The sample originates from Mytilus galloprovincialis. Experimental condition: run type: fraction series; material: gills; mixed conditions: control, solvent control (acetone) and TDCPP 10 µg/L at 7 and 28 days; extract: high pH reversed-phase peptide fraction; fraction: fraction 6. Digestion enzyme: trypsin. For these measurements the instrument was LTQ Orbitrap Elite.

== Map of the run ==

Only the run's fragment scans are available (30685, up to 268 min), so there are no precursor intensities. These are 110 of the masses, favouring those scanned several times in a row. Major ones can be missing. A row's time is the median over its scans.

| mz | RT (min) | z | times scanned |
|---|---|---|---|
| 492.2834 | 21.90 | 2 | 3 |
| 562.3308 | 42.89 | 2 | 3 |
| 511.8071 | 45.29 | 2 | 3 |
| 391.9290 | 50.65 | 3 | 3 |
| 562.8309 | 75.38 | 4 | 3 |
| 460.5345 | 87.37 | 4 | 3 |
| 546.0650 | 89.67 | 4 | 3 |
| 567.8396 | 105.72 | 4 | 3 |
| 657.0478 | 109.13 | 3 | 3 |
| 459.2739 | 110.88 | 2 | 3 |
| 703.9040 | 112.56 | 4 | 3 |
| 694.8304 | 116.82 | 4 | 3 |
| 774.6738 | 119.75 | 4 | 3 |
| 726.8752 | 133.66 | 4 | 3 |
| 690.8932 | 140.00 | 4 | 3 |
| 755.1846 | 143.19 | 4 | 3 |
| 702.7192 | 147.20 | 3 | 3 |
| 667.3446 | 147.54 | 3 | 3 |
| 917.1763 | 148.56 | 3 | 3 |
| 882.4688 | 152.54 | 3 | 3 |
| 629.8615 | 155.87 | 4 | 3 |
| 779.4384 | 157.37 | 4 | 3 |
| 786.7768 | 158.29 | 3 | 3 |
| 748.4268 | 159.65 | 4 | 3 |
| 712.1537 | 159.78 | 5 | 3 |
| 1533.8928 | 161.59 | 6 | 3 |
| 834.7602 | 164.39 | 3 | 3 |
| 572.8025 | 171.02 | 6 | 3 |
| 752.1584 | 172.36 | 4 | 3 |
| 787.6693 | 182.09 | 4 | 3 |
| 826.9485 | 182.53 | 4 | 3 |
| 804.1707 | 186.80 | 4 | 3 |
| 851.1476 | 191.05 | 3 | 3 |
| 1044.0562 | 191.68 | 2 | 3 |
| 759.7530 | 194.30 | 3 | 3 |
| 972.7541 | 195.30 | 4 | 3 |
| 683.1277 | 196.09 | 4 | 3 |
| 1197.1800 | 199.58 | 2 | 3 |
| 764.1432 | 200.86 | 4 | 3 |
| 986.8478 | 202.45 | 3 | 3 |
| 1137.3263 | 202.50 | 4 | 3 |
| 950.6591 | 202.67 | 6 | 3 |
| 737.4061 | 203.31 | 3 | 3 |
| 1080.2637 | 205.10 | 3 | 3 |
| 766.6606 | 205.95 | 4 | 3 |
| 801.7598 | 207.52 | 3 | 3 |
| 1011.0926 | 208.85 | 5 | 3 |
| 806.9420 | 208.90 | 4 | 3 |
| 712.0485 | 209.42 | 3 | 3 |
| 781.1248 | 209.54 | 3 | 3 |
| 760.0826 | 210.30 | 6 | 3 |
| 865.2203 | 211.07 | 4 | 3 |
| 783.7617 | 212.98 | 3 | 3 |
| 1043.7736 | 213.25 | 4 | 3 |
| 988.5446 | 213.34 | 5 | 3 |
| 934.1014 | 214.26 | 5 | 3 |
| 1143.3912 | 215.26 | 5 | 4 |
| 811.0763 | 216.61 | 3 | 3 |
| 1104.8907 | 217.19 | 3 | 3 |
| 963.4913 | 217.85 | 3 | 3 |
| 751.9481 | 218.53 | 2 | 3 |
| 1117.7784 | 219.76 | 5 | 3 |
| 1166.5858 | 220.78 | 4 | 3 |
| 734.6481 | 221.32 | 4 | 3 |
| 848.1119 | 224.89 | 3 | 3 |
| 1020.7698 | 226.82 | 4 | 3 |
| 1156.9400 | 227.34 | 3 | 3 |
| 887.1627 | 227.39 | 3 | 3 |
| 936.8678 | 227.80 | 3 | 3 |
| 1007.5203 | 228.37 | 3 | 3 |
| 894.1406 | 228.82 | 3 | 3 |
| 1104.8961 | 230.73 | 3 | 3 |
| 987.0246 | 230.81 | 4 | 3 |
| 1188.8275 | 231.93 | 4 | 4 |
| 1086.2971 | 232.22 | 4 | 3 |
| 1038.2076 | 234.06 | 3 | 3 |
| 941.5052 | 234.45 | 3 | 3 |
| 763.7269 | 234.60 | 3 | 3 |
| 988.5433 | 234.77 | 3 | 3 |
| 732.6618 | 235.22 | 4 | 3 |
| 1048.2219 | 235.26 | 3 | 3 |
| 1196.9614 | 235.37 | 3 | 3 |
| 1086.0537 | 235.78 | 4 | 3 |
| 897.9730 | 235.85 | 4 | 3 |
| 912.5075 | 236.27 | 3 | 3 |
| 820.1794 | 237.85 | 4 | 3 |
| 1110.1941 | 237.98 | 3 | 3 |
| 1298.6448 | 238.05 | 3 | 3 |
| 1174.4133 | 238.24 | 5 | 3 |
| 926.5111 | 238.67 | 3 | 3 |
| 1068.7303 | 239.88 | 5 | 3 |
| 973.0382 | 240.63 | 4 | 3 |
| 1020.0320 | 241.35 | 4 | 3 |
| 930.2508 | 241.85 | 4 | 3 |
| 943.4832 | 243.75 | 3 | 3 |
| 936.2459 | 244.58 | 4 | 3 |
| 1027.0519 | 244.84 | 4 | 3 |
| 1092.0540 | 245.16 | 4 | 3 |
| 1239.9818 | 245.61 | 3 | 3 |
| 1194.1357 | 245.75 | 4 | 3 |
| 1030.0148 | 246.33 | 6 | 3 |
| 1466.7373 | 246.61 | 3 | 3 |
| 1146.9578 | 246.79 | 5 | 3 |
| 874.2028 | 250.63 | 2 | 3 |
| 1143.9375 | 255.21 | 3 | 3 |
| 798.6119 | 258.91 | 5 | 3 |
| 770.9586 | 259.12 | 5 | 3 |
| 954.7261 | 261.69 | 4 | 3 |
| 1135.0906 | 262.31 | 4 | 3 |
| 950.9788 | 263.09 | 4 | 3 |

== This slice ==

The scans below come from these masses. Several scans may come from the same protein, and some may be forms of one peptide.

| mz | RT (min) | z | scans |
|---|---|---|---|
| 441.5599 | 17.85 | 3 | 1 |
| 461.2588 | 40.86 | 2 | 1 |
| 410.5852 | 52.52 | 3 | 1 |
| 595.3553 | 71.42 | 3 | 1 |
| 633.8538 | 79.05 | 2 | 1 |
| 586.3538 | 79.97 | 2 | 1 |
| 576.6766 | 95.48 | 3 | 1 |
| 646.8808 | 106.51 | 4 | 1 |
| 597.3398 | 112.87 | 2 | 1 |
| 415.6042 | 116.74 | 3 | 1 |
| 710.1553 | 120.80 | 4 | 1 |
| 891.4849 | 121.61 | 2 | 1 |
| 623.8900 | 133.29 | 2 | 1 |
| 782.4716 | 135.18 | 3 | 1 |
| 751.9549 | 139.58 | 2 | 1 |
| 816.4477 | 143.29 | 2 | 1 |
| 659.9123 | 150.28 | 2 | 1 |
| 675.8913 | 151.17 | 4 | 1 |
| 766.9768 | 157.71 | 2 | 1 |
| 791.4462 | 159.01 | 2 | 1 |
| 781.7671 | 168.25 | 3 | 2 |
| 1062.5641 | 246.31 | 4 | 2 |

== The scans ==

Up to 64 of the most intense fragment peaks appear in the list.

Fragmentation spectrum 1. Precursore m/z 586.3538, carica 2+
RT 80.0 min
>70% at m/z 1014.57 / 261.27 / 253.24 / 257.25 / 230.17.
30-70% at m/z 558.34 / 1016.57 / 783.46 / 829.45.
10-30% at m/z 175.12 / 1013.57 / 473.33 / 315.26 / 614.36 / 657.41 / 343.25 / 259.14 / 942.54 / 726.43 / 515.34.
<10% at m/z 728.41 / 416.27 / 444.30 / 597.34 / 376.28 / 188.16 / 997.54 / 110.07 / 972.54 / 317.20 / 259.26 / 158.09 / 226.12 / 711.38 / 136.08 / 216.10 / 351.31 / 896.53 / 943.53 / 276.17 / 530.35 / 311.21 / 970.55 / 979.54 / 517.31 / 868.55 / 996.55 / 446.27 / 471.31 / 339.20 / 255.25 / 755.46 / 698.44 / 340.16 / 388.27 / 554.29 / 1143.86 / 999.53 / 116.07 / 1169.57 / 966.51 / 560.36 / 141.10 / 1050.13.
Fragment ions:
| m/z | ion |
|---|---|
| 175.12 | y1 +R |
| 276.17 | y2 +T |
| 446.27 | y4 +GI |
| 517.31 | y5 +A |
| 614.36 | y6 +P |
| 728.41 | y7 +N |
| 829.45 | y8 +T |
| 343.25 | b1 +[TMT6plex]-I |
| 444.30 | b2 +T |
| 558.34 | b3 +N |
| 726.43 | b5 +PA |
| 783.46 | b6 +G |
| 896.53 | b7 +I |
| 158.09 | y1-NH3 |
| 259.14 | y2-NH3 |
| 597.34 | y6-NH3 |
| 711.38 | y7-NH3 |
| 315.26 | a1 |
| 530.35 | a3 |
| 698.44 | a5 |
| 755.46 | a6 |
| 868.55 | a7 |
| 226.12 | internal-PAG |
| 339.20 | internal-PAGI |
| 340.16 | internal-NPAG |
| 230.17 | whole tag |
Peptide call: [TMT6plex]-ITNPAGITR
Confidence: 0.99
From: Proto-oncogene C-crk (MGAL_10B014423, A0A8B6EKI7)

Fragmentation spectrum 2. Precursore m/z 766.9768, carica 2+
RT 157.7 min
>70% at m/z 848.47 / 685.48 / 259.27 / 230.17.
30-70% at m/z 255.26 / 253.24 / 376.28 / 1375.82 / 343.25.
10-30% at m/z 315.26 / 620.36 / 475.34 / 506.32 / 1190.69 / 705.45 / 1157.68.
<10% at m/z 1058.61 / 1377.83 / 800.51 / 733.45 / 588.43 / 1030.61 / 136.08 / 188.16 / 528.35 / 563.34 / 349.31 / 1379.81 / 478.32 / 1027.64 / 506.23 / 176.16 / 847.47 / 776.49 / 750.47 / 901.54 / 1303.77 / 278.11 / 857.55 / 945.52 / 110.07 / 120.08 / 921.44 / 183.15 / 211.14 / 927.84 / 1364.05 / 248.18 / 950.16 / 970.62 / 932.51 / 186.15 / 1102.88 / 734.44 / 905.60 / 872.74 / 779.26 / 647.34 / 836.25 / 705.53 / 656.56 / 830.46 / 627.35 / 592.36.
Fragment ions:
| m/z | ion |
|---|---|
| 376.28 | y1 +K[TMT6plex] |
| 475.34 | y2 +V |
| 588.43 | y3 +L |
| 685.48 | y4 +P |
| 800.51 | y5 +D |
| 970.62 | y7 +GL |
| 1027.64 | y8 +G |
| 1190.69 | y9 +Y |
| 343.25 | b1 +[TMT6plex]-L |
| 506.32 | b2 +Y |
| 563.34 | b3 +G |
| 620.36 | b4 +G |
| 733.45 | b5 +L |
| 848.47 | b6 +D |
| 945.52 | b7 +P |
| 1058.61 | b8 +L |
| 1157.68 | b9 +V |
| 830.46 | b6-H2O |
| 315.26 | a1 |
| 478.32 | a2 |
| 592.36 | a4 |
| 705.45 | a5 |
| 1030.61 | a8 |
| 183.15 | internal-PL-CO |
| 211.14 | internal-PL |
| 278.11 | internal-YGG |
| 136.08 | immonium Y |
| 230.17 | whole tag |
Peptide call: [TMT6plex]-LYGGLDPLVK[TMT6plex]
Confidence: 0.99
From: U-box domain-containing protein (MGAL_10B000890, A0A8B6HT28)

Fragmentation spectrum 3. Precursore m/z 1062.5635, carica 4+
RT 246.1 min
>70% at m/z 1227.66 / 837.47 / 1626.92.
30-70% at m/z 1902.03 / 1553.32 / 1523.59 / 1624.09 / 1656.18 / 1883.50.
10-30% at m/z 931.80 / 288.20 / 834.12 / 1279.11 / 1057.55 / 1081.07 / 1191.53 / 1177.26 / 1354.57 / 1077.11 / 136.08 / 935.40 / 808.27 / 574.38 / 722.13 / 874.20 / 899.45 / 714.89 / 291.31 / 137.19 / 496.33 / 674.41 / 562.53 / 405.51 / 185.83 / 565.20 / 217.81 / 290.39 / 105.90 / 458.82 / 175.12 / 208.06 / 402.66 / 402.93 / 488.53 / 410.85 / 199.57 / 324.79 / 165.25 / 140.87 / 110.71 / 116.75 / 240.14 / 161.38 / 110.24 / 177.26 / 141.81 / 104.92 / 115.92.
Fragment ions:
| m/z | ion |
|---|---|
| 175.12 | y1 +R |
| 288.20 | y2 +L |
| 1626.92 | y12 |
| 674.41 | b4 |
| 837.47 | b5 +Y |
| 1057.55 | b7 +YG |
| 1227.66 | b9 +LG |
| 136.08 | immonium Y |
Peptide call: [TMT6plex]-ISPFYYGLGIQNVYDNGTIFEPAILDIK[TMT6plex]DEDLR
Confidence: 0.60
From: 60S acidic ribosomal protein P0 (p0, B6ZCB2), if the peptide is right

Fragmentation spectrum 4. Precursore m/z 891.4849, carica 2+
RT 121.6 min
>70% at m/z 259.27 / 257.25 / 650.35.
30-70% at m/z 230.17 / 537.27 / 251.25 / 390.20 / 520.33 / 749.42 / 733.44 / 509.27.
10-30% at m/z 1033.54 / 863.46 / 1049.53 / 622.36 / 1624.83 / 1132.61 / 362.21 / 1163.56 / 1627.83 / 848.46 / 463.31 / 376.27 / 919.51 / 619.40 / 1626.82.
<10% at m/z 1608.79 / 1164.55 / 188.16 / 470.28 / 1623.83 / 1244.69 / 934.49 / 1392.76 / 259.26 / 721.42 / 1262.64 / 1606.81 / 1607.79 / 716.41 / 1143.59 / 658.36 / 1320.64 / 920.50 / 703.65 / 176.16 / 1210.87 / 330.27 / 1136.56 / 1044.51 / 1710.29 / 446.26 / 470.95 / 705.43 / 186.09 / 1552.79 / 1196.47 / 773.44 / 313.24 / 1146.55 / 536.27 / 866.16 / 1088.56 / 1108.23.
Fragment ions:
| m/z | ion |
|---|---|
| 376.27 | y1 +K[TMT6plex] |
| 463.31 | y2 +S |
| 520.33 | y3 +G |
| 619.40 | y4 +V |
| 733.44 | y5 +N |
| 848.46 | y6 +D |
| 919.51 | y7 +A |
| 1033.54 | y8 +N |
| 1132.61 | y9 +V |
| 1392.76 | y11 +FI |
| 390.20 | b1 +[TMT6plex]-C[Carbamidomethyl] |
| 537.27 | b2 +F |
| 650.35 | b3 +I |
| 749.42 | b4 +V |
| 863.46 | b5 +N |
| 934.49 | b6 +A |
| 1049.53 | b7 +D |
| 1163.56 | b8 +N |
| 1262.64 | b9 +V |
| 716.41 | y5-NH3 |
| 1146.55 | b8-NH3 |
| 362.21 | a1 |
| 509.27 | a2 |
| 622.36 | a3 |
| 186.09 | internal-NA |
| 230.17 | whole tag |
Peptide call: [TMT6plex]-C[Carbamidomethyl]FIVNADNVGSK[TMT6plex]
Confidence: 0.99
From: 60S acidic ribosomal protein P0 (p0, B6ZCB2)

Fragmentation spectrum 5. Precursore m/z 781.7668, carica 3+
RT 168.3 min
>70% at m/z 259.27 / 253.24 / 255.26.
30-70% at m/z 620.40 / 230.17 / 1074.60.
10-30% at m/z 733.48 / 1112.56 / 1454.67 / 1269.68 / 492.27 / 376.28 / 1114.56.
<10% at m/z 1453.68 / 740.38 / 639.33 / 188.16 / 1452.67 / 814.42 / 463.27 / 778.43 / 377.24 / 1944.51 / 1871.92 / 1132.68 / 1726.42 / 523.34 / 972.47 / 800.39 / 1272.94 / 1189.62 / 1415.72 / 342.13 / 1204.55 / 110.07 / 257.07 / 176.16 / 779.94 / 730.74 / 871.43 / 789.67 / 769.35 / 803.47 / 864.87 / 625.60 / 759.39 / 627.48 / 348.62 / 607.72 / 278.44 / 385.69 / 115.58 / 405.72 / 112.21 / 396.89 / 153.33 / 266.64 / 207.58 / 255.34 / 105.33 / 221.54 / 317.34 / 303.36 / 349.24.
Fragment ions:
| m/z | ion |
|---|---|
| 376.28 | y1 +K[TMT6plex] |
| 523.34 | y2 +F |
| 620.40 | y3 +P |
| 733.48 | y4 +L |
| 1074.60 | y7 +PED |
| 377.24 | b1 +[TMT6plex]-F |
| 492.27 | b2 +D |
| 639.33 | b3 +F |
| 740.38 | b4 +T |
| 1269.68 | b7 +GK[TMT6plex]D |
| 349.24 | a1 |
| 342.13 | internal-DPE |
| 230.17 | whole tag |
Peptide call: [TMT6plex]-FDFTGK[TMT6plex]DPEDLPFK[TMT6plex]
Confidence: 0.99
From: Proto-oncogene C-crk (MGAL_10B014423, A0A8B6EKI7)

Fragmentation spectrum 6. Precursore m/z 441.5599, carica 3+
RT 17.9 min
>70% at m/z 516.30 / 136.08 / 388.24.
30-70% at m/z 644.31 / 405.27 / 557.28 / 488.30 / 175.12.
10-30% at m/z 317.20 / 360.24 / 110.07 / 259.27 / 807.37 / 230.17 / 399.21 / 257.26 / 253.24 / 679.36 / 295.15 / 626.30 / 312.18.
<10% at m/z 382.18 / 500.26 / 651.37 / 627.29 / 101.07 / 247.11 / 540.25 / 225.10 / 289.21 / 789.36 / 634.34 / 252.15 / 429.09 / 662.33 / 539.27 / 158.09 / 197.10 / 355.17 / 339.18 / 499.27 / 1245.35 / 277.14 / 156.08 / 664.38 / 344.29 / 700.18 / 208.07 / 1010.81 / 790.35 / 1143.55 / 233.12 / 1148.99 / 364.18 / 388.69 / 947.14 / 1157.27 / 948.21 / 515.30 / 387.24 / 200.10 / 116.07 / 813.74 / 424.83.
Fragment ions:
| m/z | ion |
|---|---|
| 175.12 | y1 +R |
| 312.18 | y2 +H |
| 399.21 | y3 +S |
| 500.26 | y4 +T |
| 557.28 | y5 +G |
| 644.31 | y6 +S |
| 807.37 | y7 +Y |
| 317.20 | b1 +[TMT6plex]-S |
| 388.24 | b2 +A |
| 516.30 | b3 +Q |
| 679.36 | b4 +Y |
| 158.09 | y1-NH3 |
| 295.15 | y2-NH3 |
| 382.18 | y3-NH3 |
| 539.27 | y5-H2O |
| 540.25 | y5-NH3 |
| 626.30 | y6-H2O |
| 627.29 | y6-NH3 |
| 789.36 | y7-H2O |
| 790.35 | y7-NH3 |
| 499.27 | b3-NH3 |
| 662.33 | b4-NH3 |
| 289.21 | a1 |
| 360.24 | a2 |
| 488.30 | a3 |
| 651.37 | a4 |
| 197.10 | internal-SH-CO |
| 200.10 | internal-AQ |
| 225.10 | internal-SH |
| 101.07 | immonium Q |
| 110.07 | immonium H |
| 136.08 | immonium Y |
| 230.17 | whole tag |
Peptide call: [TMT6plex]-SAQYSGTSHR
Confidence: 0.99
From: Uncharacterized protein (MGAL_10B077145, A0A8B6GH77)

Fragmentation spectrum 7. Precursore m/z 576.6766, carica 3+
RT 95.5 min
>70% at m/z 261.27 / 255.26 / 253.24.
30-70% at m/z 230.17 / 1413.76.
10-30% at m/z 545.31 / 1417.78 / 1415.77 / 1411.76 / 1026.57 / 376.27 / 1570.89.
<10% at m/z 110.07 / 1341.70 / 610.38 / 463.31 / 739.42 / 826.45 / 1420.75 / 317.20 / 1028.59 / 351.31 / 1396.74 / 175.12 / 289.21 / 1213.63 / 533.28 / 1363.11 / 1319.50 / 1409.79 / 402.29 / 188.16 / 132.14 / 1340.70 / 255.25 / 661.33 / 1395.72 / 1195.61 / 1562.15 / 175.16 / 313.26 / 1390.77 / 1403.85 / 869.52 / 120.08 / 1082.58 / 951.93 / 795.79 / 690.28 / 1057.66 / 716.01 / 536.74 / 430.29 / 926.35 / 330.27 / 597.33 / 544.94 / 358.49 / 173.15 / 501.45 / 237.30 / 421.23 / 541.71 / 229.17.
Fragment ions:
| m/z | ion |
|---|---|
| 376.27 | y1 +K[TMT6plex] |
| 463.31 | y2 +S |
| 610.38 | y3 +F |
| 739.42 | y4 +E |
| 826.45 | y5 +S |
| 317.20 | b1 +[TMT6plex]-S |
| 430.29 | b2 +L |
| 545.31 | b3 +D |
| 289.21 | a1 |
| 402.29 | a2 |
| 120.08 | immonium F |
| 230.17 | whole tag |
Peptide call: [TMT6plex]-SLDK[TMT6plex]SEFSK[TMT6plex]
Confidence: 0.90
From: EF-hand domain-containing protein (AM593_08310, A0A3R5Q145)

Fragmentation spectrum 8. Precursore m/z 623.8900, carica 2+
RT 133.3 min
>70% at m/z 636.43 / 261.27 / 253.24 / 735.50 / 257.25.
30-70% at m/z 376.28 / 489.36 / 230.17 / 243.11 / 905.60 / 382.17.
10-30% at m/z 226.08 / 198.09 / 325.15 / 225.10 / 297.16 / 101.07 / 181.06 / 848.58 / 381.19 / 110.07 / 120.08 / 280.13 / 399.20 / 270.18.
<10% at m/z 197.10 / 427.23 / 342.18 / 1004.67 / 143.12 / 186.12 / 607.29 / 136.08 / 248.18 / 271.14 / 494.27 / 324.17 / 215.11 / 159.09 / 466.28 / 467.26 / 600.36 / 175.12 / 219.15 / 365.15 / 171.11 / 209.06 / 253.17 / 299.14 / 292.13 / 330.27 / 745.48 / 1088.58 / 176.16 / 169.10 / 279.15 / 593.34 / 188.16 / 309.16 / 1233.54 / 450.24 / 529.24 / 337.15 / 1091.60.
Fragment ions:
| m/z | ion |
|---|---|
| 376.28 | y1 +K[TMT6plex] |
| 489.36 | y2 +L |
| 636.43 | y3 +F |
| 735.50 | y4 +V |
| 848.58 | y5 +I |
| 905.60 | y6 +G |
| 1004.67 | y7 +V |
| 243.11 | b2 +QN |
| 342.18 | b3 +V |
| 399.20 | b4 +G |
| 225.10 | b2-H2O |
| 226.08 | b2-NH3 |
| 324.17 | b3-H2O |
| 325.15 | b3-NH3 |
| 381.19 | b4-H2O |
| 382.17 | b4-NH3 |
| 494.27 | b5-H2O |
| 593.34 | b6-H2O |
| 101.07 | a1 |
| 215.11 | a2 |
| 143.12 | internal-GI-CO |
| 171.11 | internal-GI |
| 270.18 | internal-VGI |
| 271.14 | internal-NVG |
| 120.08 | immonium F |
| 230.17 | whole tag |
Peptide call: QNVGIVFLK[TMT6plex]
Confidence: 0.99
From: 60S acidic ribosomal protein P0 (p0, B6ZCB2)

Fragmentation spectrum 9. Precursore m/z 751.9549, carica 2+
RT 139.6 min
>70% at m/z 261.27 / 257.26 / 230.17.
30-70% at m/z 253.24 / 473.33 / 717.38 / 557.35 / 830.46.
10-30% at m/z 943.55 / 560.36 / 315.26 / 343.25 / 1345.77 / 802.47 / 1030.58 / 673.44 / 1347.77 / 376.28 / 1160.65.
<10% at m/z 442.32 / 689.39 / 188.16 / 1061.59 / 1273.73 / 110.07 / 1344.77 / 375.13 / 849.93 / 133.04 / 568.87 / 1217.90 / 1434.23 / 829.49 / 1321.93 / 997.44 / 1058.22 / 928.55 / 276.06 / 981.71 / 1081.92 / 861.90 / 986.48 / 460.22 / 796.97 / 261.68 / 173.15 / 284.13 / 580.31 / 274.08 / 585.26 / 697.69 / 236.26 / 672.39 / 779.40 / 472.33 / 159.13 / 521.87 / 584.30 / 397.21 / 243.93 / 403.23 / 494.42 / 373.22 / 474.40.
Fragment ions:
| m/z | ion |
|---|---|
| 376.28 | y1 +K[TMT6plex] |
| 473.33 | y2 +P |
| 560.36 | y3 +S |
| 673.44 | y4 +I |
| 1061.59 | y7 +DC[Carbamidomethyl]I |
| 1160.65 | y8 +V |
| 343.25 | b1 +[TMT6plex]-I |
| 442.32 | b2 +V |
| 557.35 | b3 +D |
| 717.38 | b4 +C[Carbamidomethyl] |
| 830.46 | b5 +I |
| 943.55 | b6 +I |
| 1030.58 | b7 +S |
| 928.55 | y6-H2O |
| 315.26 | a1 |
| 689.39 | a4 |
| 802.47 | a5 |
| 276.06 | internal-DC[Carbamidomethyl] |
| 375.13 | internal-VDC[Carbamidomethyl] |
| 133.04 | immonium C(cam) |
| 230.17 | whole tag |
Peptide call: [TMT6plex]-IVDC[Carbamidomethyl]IISPK[TMT6plex]
Confidence: 0.99
From: Engulfment and cell motility protein 1 (MGAL_10B041568, A0A8B6HUT0)

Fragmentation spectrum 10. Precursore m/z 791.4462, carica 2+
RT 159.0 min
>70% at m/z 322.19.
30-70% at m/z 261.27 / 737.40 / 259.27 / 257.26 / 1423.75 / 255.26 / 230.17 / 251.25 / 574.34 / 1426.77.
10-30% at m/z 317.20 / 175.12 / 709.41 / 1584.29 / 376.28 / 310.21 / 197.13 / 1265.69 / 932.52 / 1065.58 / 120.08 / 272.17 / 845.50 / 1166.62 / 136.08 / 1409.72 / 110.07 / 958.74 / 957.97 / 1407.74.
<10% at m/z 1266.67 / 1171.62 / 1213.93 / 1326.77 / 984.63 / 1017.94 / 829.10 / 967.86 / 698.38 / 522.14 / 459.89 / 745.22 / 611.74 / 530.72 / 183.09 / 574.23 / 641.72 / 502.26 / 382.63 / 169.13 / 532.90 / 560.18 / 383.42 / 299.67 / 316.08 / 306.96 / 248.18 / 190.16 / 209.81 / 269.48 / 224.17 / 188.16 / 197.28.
Fragment ions:
| m/z | ion |
|---|---|
| 175.12 | y1 +R |
| 322.19 | y2 +F |
| 845.50 | y7 |
| 1065.58 | y9 +GY |
| 1166.62 | y10 +T |
| 1265.69 | y11 +V |
| 317.20 | b1 +[TMT6plex]-S |
| 574.34 | b4 +VTG |
| 737.40 | b5 +Y |
| 709.41 | a5 |
| 310.21 | internal-PVL |
| 120.08 | immonium F |
| 136.08 | immonium Y |
| 230.17 | whole tag |
Peptide call: [TMT6plex]-SVTGYPVLVDFR
Confidence: 0.90
From: N-acetyltransferase domain-containing protein (MGAL_10B041751, A0A8B6CED3)

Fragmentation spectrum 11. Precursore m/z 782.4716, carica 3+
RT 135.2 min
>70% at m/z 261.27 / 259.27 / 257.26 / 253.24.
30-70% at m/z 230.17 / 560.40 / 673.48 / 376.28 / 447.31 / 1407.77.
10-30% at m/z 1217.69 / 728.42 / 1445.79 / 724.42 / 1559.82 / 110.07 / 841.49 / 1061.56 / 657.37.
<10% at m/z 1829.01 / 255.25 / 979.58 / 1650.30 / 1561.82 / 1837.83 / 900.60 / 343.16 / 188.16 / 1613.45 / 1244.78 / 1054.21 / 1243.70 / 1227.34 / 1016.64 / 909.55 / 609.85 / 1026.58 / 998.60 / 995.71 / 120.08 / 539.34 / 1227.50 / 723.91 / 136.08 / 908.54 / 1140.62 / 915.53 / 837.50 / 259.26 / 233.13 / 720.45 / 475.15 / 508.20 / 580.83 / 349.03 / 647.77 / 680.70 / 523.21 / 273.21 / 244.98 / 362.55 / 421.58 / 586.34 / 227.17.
Fragment ions:
| m/z | ion |
|---|---|
| 376.28 | y1 +K[TMT6plex] |
| 447.31 | y2 +A |
| 560.40 | y3 +I |
| 673.48 | y4 +L |
| 900.60 | y6 +NI |
| 1217.69 | b9 |
| 1445.79 | b11 +ID |
| 998.60 | y7-NH3 |
| 657.37 | b10-NH3 2+ |
| 343.16 | internal-IDN |
| 230.17 | whole tag |
Peptide call: [TMT6plex]-SK[TMT6plex]GGVTGGDIDNILIAK[TMT6plex]
Confidence: 0.90
From: Uncharacterized protein (MGAL_10B031123, A0A8B6G7P5)

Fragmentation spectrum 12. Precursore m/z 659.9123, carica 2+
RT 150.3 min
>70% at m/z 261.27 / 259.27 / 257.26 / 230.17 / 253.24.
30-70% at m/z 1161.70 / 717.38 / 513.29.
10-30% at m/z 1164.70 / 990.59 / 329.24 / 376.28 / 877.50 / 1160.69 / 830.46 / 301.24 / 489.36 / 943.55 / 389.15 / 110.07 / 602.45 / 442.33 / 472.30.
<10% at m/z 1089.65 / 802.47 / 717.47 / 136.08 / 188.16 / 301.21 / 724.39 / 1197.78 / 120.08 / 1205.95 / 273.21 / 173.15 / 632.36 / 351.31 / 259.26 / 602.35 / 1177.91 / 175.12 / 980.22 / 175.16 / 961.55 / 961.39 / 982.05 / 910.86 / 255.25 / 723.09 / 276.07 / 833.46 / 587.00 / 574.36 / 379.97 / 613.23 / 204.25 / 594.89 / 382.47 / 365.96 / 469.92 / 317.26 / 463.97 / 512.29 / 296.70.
Fragment ions:
| m/z | ion |
|---|---|
| 376.28 | y1 +K[TMT6plex] |
| 489.36 | y2 +L |
| 602.45 | y3 +I |
| 717.47 | y4 +D |
| 877.50 | y5 +C[Carbamidomethyl] |
| 990.59 | y6 +L |
| 329.24 | b1 +[TMT6plex]-V |
| 442.33 | b2 +L |
| 602.35 | b3 +C[Carbamidomethyl] |
| 717.38 | b4 +D |
| 830.46 | b5 +I |
| 943.55 | b6 +L |
| 301.24 | a1 |
| 574.36 | a3 |
| 802.47 | a5 |
| 389.15 | internal-LC[Carbamidomethyl]D |
| 230.17 | whole tag |
Peptide call: [TMT6plex]-VLC[Carbamidomethyl]DILK[TMT6plex]
Confidence: 0.99
From: Engulfment and cell motility protein 1 (MGAL_10B041568, A0A8B6HUT0)

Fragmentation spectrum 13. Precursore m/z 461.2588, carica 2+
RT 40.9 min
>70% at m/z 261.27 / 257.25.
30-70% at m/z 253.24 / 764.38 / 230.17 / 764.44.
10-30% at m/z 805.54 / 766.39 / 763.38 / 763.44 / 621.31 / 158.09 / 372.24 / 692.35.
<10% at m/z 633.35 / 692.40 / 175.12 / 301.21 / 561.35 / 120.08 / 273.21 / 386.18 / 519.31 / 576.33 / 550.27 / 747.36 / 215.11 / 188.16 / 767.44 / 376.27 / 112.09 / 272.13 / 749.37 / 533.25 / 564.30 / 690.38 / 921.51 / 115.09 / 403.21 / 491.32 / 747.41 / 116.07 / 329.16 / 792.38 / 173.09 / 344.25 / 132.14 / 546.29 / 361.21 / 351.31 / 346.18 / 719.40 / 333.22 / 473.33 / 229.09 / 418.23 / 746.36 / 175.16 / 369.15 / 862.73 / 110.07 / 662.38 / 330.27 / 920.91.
Fragment ions:
| m/z | ion |
|---|---|
| 175.12 | y1 +R |
| 346.18 | y4 +GGG |
| 403.21 | y5 +G |
| 550.27 | y6 +F |
| 621.31 | y7 +A |
| 301.21 | b1 +[TMT6plex]-A |
| 372.24 | b2 +A |
| 519.31 | b3 +F |
| 576.33 | b4 +G |
| 633.35 | b5 +G |
| 690.38 | b6 +G |
| 158.09 | y1-NH3 |
| 215.11 | y2-NH3 |
| 272.13 | y3-NH3 |
| 329.16 | y4-NH3 |
| 386.18 | y5-NH3 |
| 533.25 | y6-NH3 |
| 273.21 | a1 |
| 344.25 | a2 |
| 491.32 | a3 |
| 662.38 | a6 |
| 921.51 | prec |
| 229.09 | internal-GGGG |
| 112.09 | immonium R-NH3 |
| 120.08 | immonium F |
| 230.17 | whole tag |
Peptide call: [TMT6plex]-AAFGGGGR
Confidence: 0.99
From: Pyruvate carboxylase (MGAL_10B012216, A0A8B6G4A3)

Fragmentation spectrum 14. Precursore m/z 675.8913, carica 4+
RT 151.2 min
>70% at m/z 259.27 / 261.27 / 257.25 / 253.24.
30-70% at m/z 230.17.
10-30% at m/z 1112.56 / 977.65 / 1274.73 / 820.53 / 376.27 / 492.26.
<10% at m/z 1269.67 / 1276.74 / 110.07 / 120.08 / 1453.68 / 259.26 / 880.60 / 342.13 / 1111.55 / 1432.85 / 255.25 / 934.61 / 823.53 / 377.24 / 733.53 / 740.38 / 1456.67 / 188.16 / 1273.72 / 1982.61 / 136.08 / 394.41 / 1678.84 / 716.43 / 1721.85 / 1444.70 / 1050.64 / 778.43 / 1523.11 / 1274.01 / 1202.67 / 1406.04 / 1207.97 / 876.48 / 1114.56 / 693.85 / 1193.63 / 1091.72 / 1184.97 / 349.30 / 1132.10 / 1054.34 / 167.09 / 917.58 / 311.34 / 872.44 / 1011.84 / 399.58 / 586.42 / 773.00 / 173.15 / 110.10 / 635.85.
Relative to scan 5, the neutral mass is about 357.26 Da heavier. Shared peaks include that scan's b1, b2, b4, b7 and y1. Moved by the same mass: scan 5's y2 to 880.60 (y3 here), y3 to 977.65 (y4 here).
Fragment ions:
| m/z | ion |
|---|---|
| 376.27 | y1 +K[TMT6plex] |
| 733.53 | y2 +K[TMT6plex] |
| 880.60 | y3 +F |
| 977.65 | y4 +P |
| 716.43 | y8 2+ |
| 377.24 | b1 +[TMT6plex]-F |
| 492.26 | b2 +D |
| 740.38 | b4 +FT |
| 1269.67 | b7 +GK[TMT6plex]D |
| 120.08 | immonium F |
| 230.17 | whole tag |
Peptide call: [TMT6plex]-FDFTGK[TMT6plex]DPEDLPFK[TMT6plex]K[TMT6plex]
Confidence: 0.90
From: Proto-oncogene C-crk (MGAL_10B014423, A0A8B6EKI7)

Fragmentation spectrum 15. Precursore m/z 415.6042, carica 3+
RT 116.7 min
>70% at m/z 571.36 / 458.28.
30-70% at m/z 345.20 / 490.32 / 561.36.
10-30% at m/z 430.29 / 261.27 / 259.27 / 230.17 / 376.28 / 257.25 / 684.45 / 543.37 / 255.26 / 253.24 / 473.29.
Fragment ions:
| m/z | ion |
|---|---|
| 376.28 | y1 +K[TMT6plex] |
| 490.32 | y2 +N |
| 561.36 | y3 +A |
| 345.20 | b1 +[TMT6plex]-D |
| 458.28 | b2 +I |
| 571.36 | b3 +L |
| 684.45 | b4 +L |
| 473.29 | y2-NH3 |
| 430.29 | a2 |
| 543.37 | a3 |
| 230.17 | whole tag |
Peptide call: [TMT6plex]-DILLANK[TMT6plex]
Confidence: 0.99
From: 60S acidic ribosomal protein P0 (p0, B6ZCB2)

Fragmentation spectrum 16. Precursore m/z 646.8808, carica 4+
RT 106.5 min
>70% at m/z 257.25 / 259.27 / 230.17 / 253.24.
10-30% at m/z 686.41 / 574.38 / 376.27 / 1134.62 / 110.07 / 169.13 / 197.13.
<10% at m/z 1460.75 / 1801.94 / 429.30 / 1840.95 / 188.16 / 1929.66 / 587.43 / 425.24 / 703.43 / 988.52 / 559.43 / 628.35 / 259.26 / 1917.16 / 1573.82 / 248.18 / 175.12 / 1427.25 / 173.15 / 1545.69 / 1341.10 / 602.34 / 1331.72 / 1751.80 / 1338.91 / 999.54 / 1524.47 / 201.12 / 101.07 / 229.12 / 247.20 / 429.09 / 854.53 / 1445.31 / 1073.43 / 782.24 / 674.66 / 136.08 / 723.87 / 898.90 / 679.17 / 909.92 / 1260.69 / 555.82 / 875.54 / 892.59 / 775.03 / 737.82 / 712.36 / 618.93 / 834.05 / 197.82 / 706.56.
Fragment ions:
| m/z | ion |
|---|---|
| 376.27 | y1 +K[TMT6plex] |
| 703.43 | y4 +GNR |
| 1260.69 | y9 |
| 1331.72 | y10 +A |
| 1460.75 | y11 +E |
| 1573.82 | y12 +I |
| 1801.94 | y14 +LD |
| 999.54 | y16 2+ +PV |
| 587.43 | b1 +[TMT6plex]-K[TMT6plex] |
| 686.41 | y4-NH3 |
| 559.43 | a1 |
| 101.07 | immonium Q |
| 230.17 | whole tag |
Peptide call: [TMT6plex]-K[TMT6plex]PVLDIEADSNQLGNRK[TMT6plex]
Confidence: 0.90
From: Engulfment and cell motility protein 1 (MGAL_10B041568, A0A8B6HUT0)

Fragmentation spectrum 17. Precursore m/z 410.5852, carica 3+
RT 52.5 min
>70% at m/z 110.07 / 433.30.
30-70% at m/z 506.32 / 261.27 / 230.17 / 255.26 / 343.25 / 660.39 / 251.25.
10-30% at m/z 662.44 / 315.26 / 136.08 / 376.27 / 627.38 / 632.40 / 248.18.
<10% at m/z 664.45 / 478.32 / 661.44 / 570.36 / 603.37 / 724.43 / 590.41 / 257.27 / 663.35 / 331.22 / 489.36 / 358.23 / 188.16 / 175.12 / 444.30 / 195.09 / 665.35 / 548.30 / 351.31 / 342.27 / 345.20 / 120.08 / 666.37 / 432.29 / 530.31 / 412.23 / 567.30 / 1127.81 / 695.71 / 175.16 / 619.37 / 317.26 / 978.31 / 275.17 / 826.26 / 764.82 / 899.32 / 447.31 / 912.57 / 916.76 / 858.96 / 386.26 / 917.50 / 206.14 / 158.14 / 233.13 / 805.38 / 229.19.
Fragment ions:
| m/z | ion |
|---|---|
| 376.27 | y1 +K[TMT6plex] |
| 433.30 | y2 +G |
| 570.36 | y3 +H |
| 627.38 | y4 +G |
| 724.43 | y5 +P |
| 343.25 | b1 +[TMT6plex]-I |
| 506.32 | b2 +Y |
| 603.37 | b3 +P |
| 660.39 | b4 +G |
| 315.26 | a1 |
| 478.32 | a2 |
| 632.40 | a4 |
| 195.09 | internal-GH |
| 110.07 | immonium H |
| 136.08 | immonium Y |
| 230.17 | whole tag |
Peptide call: [TMT6plex]-IYPGHGK[TMT6plex]
Confidence: 0.99
From: Large ribosomal subunit protein eL24 (MGAL_10B009541, A0A8B6C757)

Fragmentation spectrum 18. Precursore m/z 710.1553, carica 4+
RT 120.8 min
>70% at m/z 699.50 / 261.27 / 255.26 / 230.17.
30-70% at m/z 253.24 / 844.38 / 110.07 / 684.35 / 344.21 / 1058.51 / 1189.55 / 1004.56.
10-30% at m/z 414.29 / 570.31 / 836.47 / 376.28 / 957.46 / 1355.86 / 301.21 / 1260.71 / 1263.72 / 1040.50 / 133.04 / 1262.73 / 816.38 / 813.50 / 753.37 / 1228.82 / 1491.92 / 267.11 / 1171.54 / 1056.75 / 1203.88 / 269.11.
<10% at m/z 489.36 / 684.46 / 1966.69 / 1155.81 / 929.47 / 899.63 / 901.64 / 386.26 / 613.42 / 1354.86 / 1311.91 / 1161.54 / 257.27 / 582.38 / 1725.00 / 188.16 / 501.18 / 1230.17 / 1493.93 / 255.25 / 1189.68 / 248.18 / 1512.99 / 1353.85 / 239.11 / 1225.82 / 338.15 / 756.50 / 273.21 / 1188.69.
Fragment ions:
| m/z | ion |
|---|---|
| 376.28 | y1 +K[TMT6plex] |
| 489.36 | y2 +I |
| 699.50 | y4 +PL |
| 1056.75 | y5 +K[TMT6plex] |
| 1311.91 | y8 +GVV |
| 756.50 | y10 2+ +EA |
| 344.21 | b1 +[TMT6plex]-N |
| 570.31 | b3 +PE |
| 684.35 | b4 +N |
| 844.38 | b5 +C[Carbamidomethyl] |
| 957.46 | b6 +I |
| 1058.51 | b7 +T |
| 1189.55 | b8 +M |
| 1040.50 | b7-H2O |
| 1171.54 | b8-H2O |
| 816.38 | a5 |
| 929.47 | a6 |
| 239.11 | internal-HE-CO |
| 267.11 | internal-HE |
| 269.11 | internal-MH |
| 338.15 | internal-HEA |
| 501.18 | internal-PENC[Carbamidomethyl] |
| 613.42 | internal-GVVK[TMT6plex] |
| 110.07 | immonium H |
| 133.04 | immonium C(cam) |
| 230.17 | whole tag |
Peptide call: [TMT6plex]-NPENC[Carbamidomethyl]ITMHEAGVVK[TMT6plex]PLIK[TMT6plex]
Confidence: 0.99
From: U-box domain-containing protein (MGAL_10B000890, A0A8B6HT28)

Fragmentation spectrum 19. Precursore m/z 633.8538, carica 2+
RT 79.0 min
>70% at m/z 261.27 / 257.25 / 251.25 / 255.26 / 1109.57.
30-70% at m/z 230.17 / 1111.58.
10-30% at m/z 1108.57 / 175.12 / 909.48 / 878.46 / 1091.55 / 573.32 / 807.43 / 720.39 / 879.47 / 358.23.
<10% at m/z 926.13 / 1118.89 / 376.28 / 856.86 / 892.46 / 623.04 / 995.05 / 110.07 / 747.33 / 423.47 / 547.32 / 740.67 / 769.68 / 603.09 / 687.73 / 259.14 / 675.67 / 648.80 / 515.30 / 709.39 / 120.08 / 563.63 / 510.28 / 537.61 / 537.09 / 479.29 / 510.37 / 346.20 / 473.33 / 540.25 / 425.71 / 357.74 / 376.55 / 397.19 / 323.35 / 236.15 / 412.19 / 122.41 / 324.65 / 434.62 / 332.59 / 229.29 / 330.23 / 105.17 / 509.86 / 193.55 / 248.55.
Fragment ions:
| m/z | ion |
|---|---|
| 175.12 | y1 +R |
| 547.32 | y5 |
| 909.48 | y8 +TNF |
| 358.23 | b1 +[TMT6plex]-Q |
| 573.32 | b3 +TN |
| 720.39 | b4 +F |
| 807.43 | b5 +S |
| 878.46 | b6 +A |
| 259.14 | y2-NH3 |
| 892.46 | y8-NH3 |
| 330.23 | a1 |
| 120.08 | immonium F |
| 230.17 | whole tag |
Peptide call: [TMT6plex]-QTNFSAITR
Confidence: 0.80
From: Dystrophin (MGAL_10B064835, A0A8B6FUS8), if the peptide is right

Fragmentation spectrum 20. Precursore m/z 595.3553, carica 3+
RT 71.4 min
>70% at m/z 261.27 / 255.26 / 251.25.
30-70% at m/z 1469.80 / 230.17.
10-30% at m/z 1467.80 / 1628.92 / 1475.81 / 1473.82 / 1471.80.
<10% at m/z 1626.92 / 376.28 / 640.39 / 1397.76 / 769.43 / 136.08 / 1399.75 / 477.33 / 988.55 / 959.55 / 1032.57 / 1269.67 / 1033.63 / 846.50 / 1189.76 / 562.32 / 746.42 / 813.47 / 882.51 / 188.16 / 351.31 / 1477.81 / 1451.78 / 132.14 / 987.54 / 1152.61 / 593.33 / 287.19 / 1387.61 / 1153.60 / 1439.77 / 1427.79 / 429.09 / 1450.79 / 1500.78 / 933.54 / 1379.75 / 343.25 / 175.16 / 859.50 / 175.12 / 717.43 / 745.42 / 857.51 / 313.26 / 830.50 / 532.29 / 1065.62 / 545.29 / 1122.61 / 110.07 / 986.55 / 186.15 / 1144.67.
Fragment ions:
| m/z | ion |
|---|---|
| 376.28 | y1 +K[TMT6plex] |
| 477.33 | y2 +T |
| 640.39 | y3 +Y |
| 769.43 | y4 +E |
| 882.51 | y5 +L |
| 287.19 | b1 +[TMT6plex]-G |
| 545.29 | b5 |
| 1144.67 | b8 +K[TMT6plex]LE |
| 136.08 | immonium Y |
| 230.17 | whole tag |
Peptide call: [TMT6plex]-GGSGGK[TMT6plex]LEYTK[TMT6plex]
Confidence: 0.90
From: U-box domain-containing protein (MGAL_10B000890, A0A8B6HT28)

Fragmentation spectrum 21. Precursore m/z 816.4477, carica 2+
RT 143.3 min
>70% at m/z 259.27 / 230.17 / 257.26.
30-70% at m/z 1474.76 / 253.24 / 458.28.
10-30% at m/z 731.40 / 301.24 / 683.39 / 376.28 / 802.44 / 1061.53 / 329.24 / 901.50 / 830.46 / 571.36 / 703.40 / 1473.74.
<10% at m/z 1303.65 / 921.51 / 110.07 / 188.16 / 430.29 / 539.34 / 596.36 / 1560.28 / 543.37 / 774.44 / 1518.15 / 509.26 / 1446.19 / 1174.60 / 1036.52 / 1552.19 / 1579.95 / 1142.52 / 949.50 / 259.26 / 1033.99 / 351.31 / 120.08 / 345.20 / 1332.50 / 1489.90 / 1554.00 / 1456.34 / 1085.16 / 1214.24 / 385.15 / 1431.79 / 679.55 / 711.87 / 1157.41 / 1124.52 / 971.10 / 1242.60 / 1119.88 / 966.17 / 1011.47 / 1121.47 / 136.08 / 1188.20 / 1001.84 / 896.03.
Fragment ions:
| m/z | ion |
|---|---|
| 376.28 | y1 +K[TMT6plex] |
| 539.34 | y2 +Y |
| 596.36 | y3 +G |
| 683.39 | y4 +S |
| 830.46 | y5 +F |
| 901.50 | y6 +A |
| 1061.53 | y7 +C[Carbamidomethyl] |
| 1174.60 | y8 +L |
| 1303.65 | y9 +E |
| 329.24 | b1 +[TMT6plex]-V |
| 458.28 | b2 +E |
| 571.36 | b3 +L |
| 731.40 | b4 +C[Carbamidomethyl] |
| 802.44 | b5 +A |
| 949.50 | b6 +F |
| 1036.52 | b7 +S |
| 301.24 | a1 |
| 430.29 | a2 |
| 543.37 | a3 |
| 703.40 | a4 |
| 774.44 | a5 |
| 921.51 | a6 |
| 120.08 | immonium F |
| 136.08 | immonium Y |
| 230.17 | whole tag |
Peptide call: [TMT6plex]-VELC[Carbamidomethyl]AFSGYK[TMT6plex]
Confidence: 0.99
From: Large ribosomal subunit protein eL24 (MGAL_10B009541, A0A8B6C757)

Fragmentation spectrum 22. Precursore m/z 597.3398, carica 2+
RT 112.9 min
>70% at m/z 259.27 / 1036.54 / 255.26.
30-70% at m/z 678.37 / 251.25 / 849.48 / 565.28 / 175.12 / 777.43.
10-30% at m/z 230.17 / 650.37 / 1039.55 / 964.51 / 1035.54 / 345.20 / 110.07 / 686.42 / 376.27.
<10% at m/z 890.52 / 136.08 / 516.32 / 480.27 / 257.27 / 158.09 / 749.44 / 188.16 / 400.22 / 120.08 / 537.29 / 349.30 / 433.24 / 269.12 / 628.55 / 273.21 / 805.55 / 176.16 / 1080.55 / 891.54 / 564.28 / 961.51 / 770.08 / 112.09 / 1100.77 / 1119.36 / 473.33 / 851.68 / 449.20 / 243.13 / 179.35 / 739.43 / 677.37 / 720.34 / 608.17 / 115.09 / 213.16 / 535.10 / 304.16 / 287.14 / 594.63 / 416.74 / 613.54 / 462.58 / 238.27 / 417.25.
Fragment ions:
| m/z | ion |
|---|---|
| 175.12 | y1 +R |
| 304.16 | y2 +E |
| 417.25 | y3 +L |
| 516.32 | y4 +V |
| 686.42 | y6 +GI |
| 849.48 | y7 +Y |
| 345.20 | b1 +[TMT6plex]-D |
| 565.28 | b3 +YG |
| 678.37 | b4 +I |
| 777.43 | b5 +V |
| 890.52 | b6 +L |
| 158.09 | y1-NH3 |
| 287.14 | y2-NH3 |
| 400.22 | y3-NH3 |
| 416.74 | y7-NH3 2+ |
| 480.27 | a2 |
| 537.29 | a3 |
| 650.37 | a4 |
| 749.44 | a5 |
| 433.24 | internal-YGIV |
| 112.09 | immonium R-NH3 |
| 136.08 | immonium Y |
| 230.17 | whole tag |
Peptide call: [TMT6plex]-DYGIVLER
Confidence: 0.99
From: EF-hand domain-containing protein (AM593_08310, A0A3R5Q145)

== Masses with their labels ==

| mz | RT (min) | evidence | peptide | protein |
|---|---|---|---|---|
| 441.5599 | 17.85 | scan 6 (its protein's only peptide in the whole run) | [TMT6plex]-SAQYSGTSHR | Uncharacterized protein (A0A8B6GH77) (rests on one peptide) |
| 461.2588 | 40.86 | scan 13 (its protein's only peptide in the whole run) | [TMT6plex]-AAFGGGGR | Pyruvate carboxylase (A0A8B6G4A3) (rests on one peptide) |
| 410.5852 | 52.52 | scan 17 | [TMT6plex]-IYPGHGK[TMT6plex] | Large ribosomal subunit protein eL24 (A0A8B6C757) |
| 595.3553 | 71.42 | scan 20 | [TMT6plex]-GGSGGK[TMT6plex]LEYTK[TMT6plex] | U-box domain-containing protein (A0A8B6HT28) |
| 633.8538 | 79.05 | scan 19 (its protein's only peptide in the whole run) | [TMT6plex]-QTNFSAITR (uncertain) | Dystrophin (A0A8B6FUS8), if the peptide is right (rests on one peptide) |
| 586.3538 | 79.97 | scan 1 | [TMT6plex]-ITNPAGITR | Proto-oncogene C-crk (A0A8B6EKI7) |
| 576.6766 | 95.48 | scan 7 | [TMT6plex]-SLDK[TMT6plex]SEFSK[TMT6plex] | EF-hand domain-containing protein (A0A3R5Q145) |
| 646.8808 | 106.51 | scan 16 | [TMT6plex]-K[TMT6plex]PVLDIEADSNQLGNRK[TMT6plex] | Engulfment and cell motility protein 1 (A0A8B6HUT0) |
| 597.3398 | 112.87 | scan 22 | [TMT6plex]-DYGIVLER | EF-hand domain-containing protein (A0A3R5Q145) |
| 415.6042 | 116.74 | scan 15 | [TMT6plex]-DILLANK[TMT6plex] | 60S acidic ribosomal protein P0 (B6ZCB2) |
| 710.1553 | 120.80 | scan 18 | [TMT6plex]-NPENC[Carbamidomethyl]ITMHEAGVVK[TMT6plex]PLIK[TMT6plex] | U-box domain-containing protein (A0A8B6HT28) |
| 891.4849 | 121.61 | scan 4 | [TMT6plex]-C[Carbamidomethyl]FIVNADNVGSK[TMT6plex] | 60S acidic ribosomal protein P0 (B6ZCB2) |
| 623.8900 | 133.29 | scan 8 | QNVGIVFLK[TMT6plex] | 60S acidic ribosomal protein P0 (B6ZCB2) |
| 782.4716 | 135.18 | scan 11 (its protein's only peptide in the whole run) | [TMT6plex]-SK[TMT6plex]GGVTGGDIDNILIAK[TMT6plex] | Uncharacterized protein (A0A8B6G7P5) (rests on one peptide) |
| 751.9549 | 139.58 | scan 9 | [TMT6plex]-IVDC[Carbamidomethyl]IISPK[TMT6plex] | Engulfment and cell motility protein 1 (A0A8B6HUT0) |
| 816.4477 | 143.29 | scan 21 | [TMT6plex]-VELC[Carbamidomethyl]AFSGYK[TMT6plex] | Large ribosomal subunit protein eL24 (A0A8B6C757) |
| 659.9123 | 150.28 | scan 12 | [TMT6plex]-VLC[Carbamidomethyl]DILK[TMT6plex] | Engulfment and cell motility protein 1 (A0A8B6HUT0) |
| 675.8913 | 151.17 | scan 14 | [TMT6plex]-FDFTGK[TMT6plex]DPEDLPFK[TMT6plex]K[TMT6plex] | Proto-oncogene C-crk (A0A8B6EKI7) |
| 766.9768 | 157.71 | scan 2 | [TMT6plex]-LYGGLDPLVK[TMT6plex] | U-box domain-containing protein (A0A8B6HT28) |
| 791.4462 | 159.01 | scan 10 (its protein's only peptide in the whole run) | [TMT6plex]-SVTGYPVLVDFR | N-acetyltransferase domain-containing protein (A0A8B6CED3) (rests on one peptide) |
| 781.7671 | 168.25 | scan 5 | [TMT6plex]-FDFTGK[TMT6plex]DPEDLPFK[TMT6plex] | Proto-oncogene C-crk (A0A8B6EKI7) |
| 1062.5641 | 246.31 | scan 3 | [TMT6plex]-ISPFYYGLGIQNVYDNGTIFEPAILDIK[TMT6plex]DEDLR (uncertain) | 60S acidic ribosomal protein P0 (B6ZCB2), if the peptide is right |

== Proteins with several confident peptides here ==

- Scans 1, 5 and 14: 3 peptides of Proto-oncogene C-crk (MGAL_10B014423, A0A8B6EKI7). These scans cover residues 66-74 and 115-129 of its 391 residues.
- Scans 2, 18 and 20: 3 peptides of U-box domain-containing protein (MGAL_10B000890, A0A8B6HT28). These scans cover residues 16-26, 733-742 and 1014-1032 of its 1065 residues.
- Scans 4, 8 and 15: 3 peptides of 60S acidic ribosomal protein P0 (p0, B6ZCB2). These scans cover residues 27-38, 84-92 and 100-106 of its 315 residues. Scan 3 may belong here too.
- Scans 7 and 22: 2 peptides of EF-hand domain-containing protein (AM593_08310, A0A3R5Q145). These scans cover residues 58-66 and 70-77 of its 181 residues.
- Scans 9, 12 and 16: 3 peptides of Engulfment and cell motility protein 1 (MGAL_10B041568, A0A8B6HUT0). These scans cover residues 200-208, 343-359 and 431-437 of its 735 residues.
- Scans 17 and 21: 2 peptides of Large ribosomal subunit protein eL24 (MGAL_10B009541, A0A8B6C757). These scans cover residues 3-19 of its 154 residues.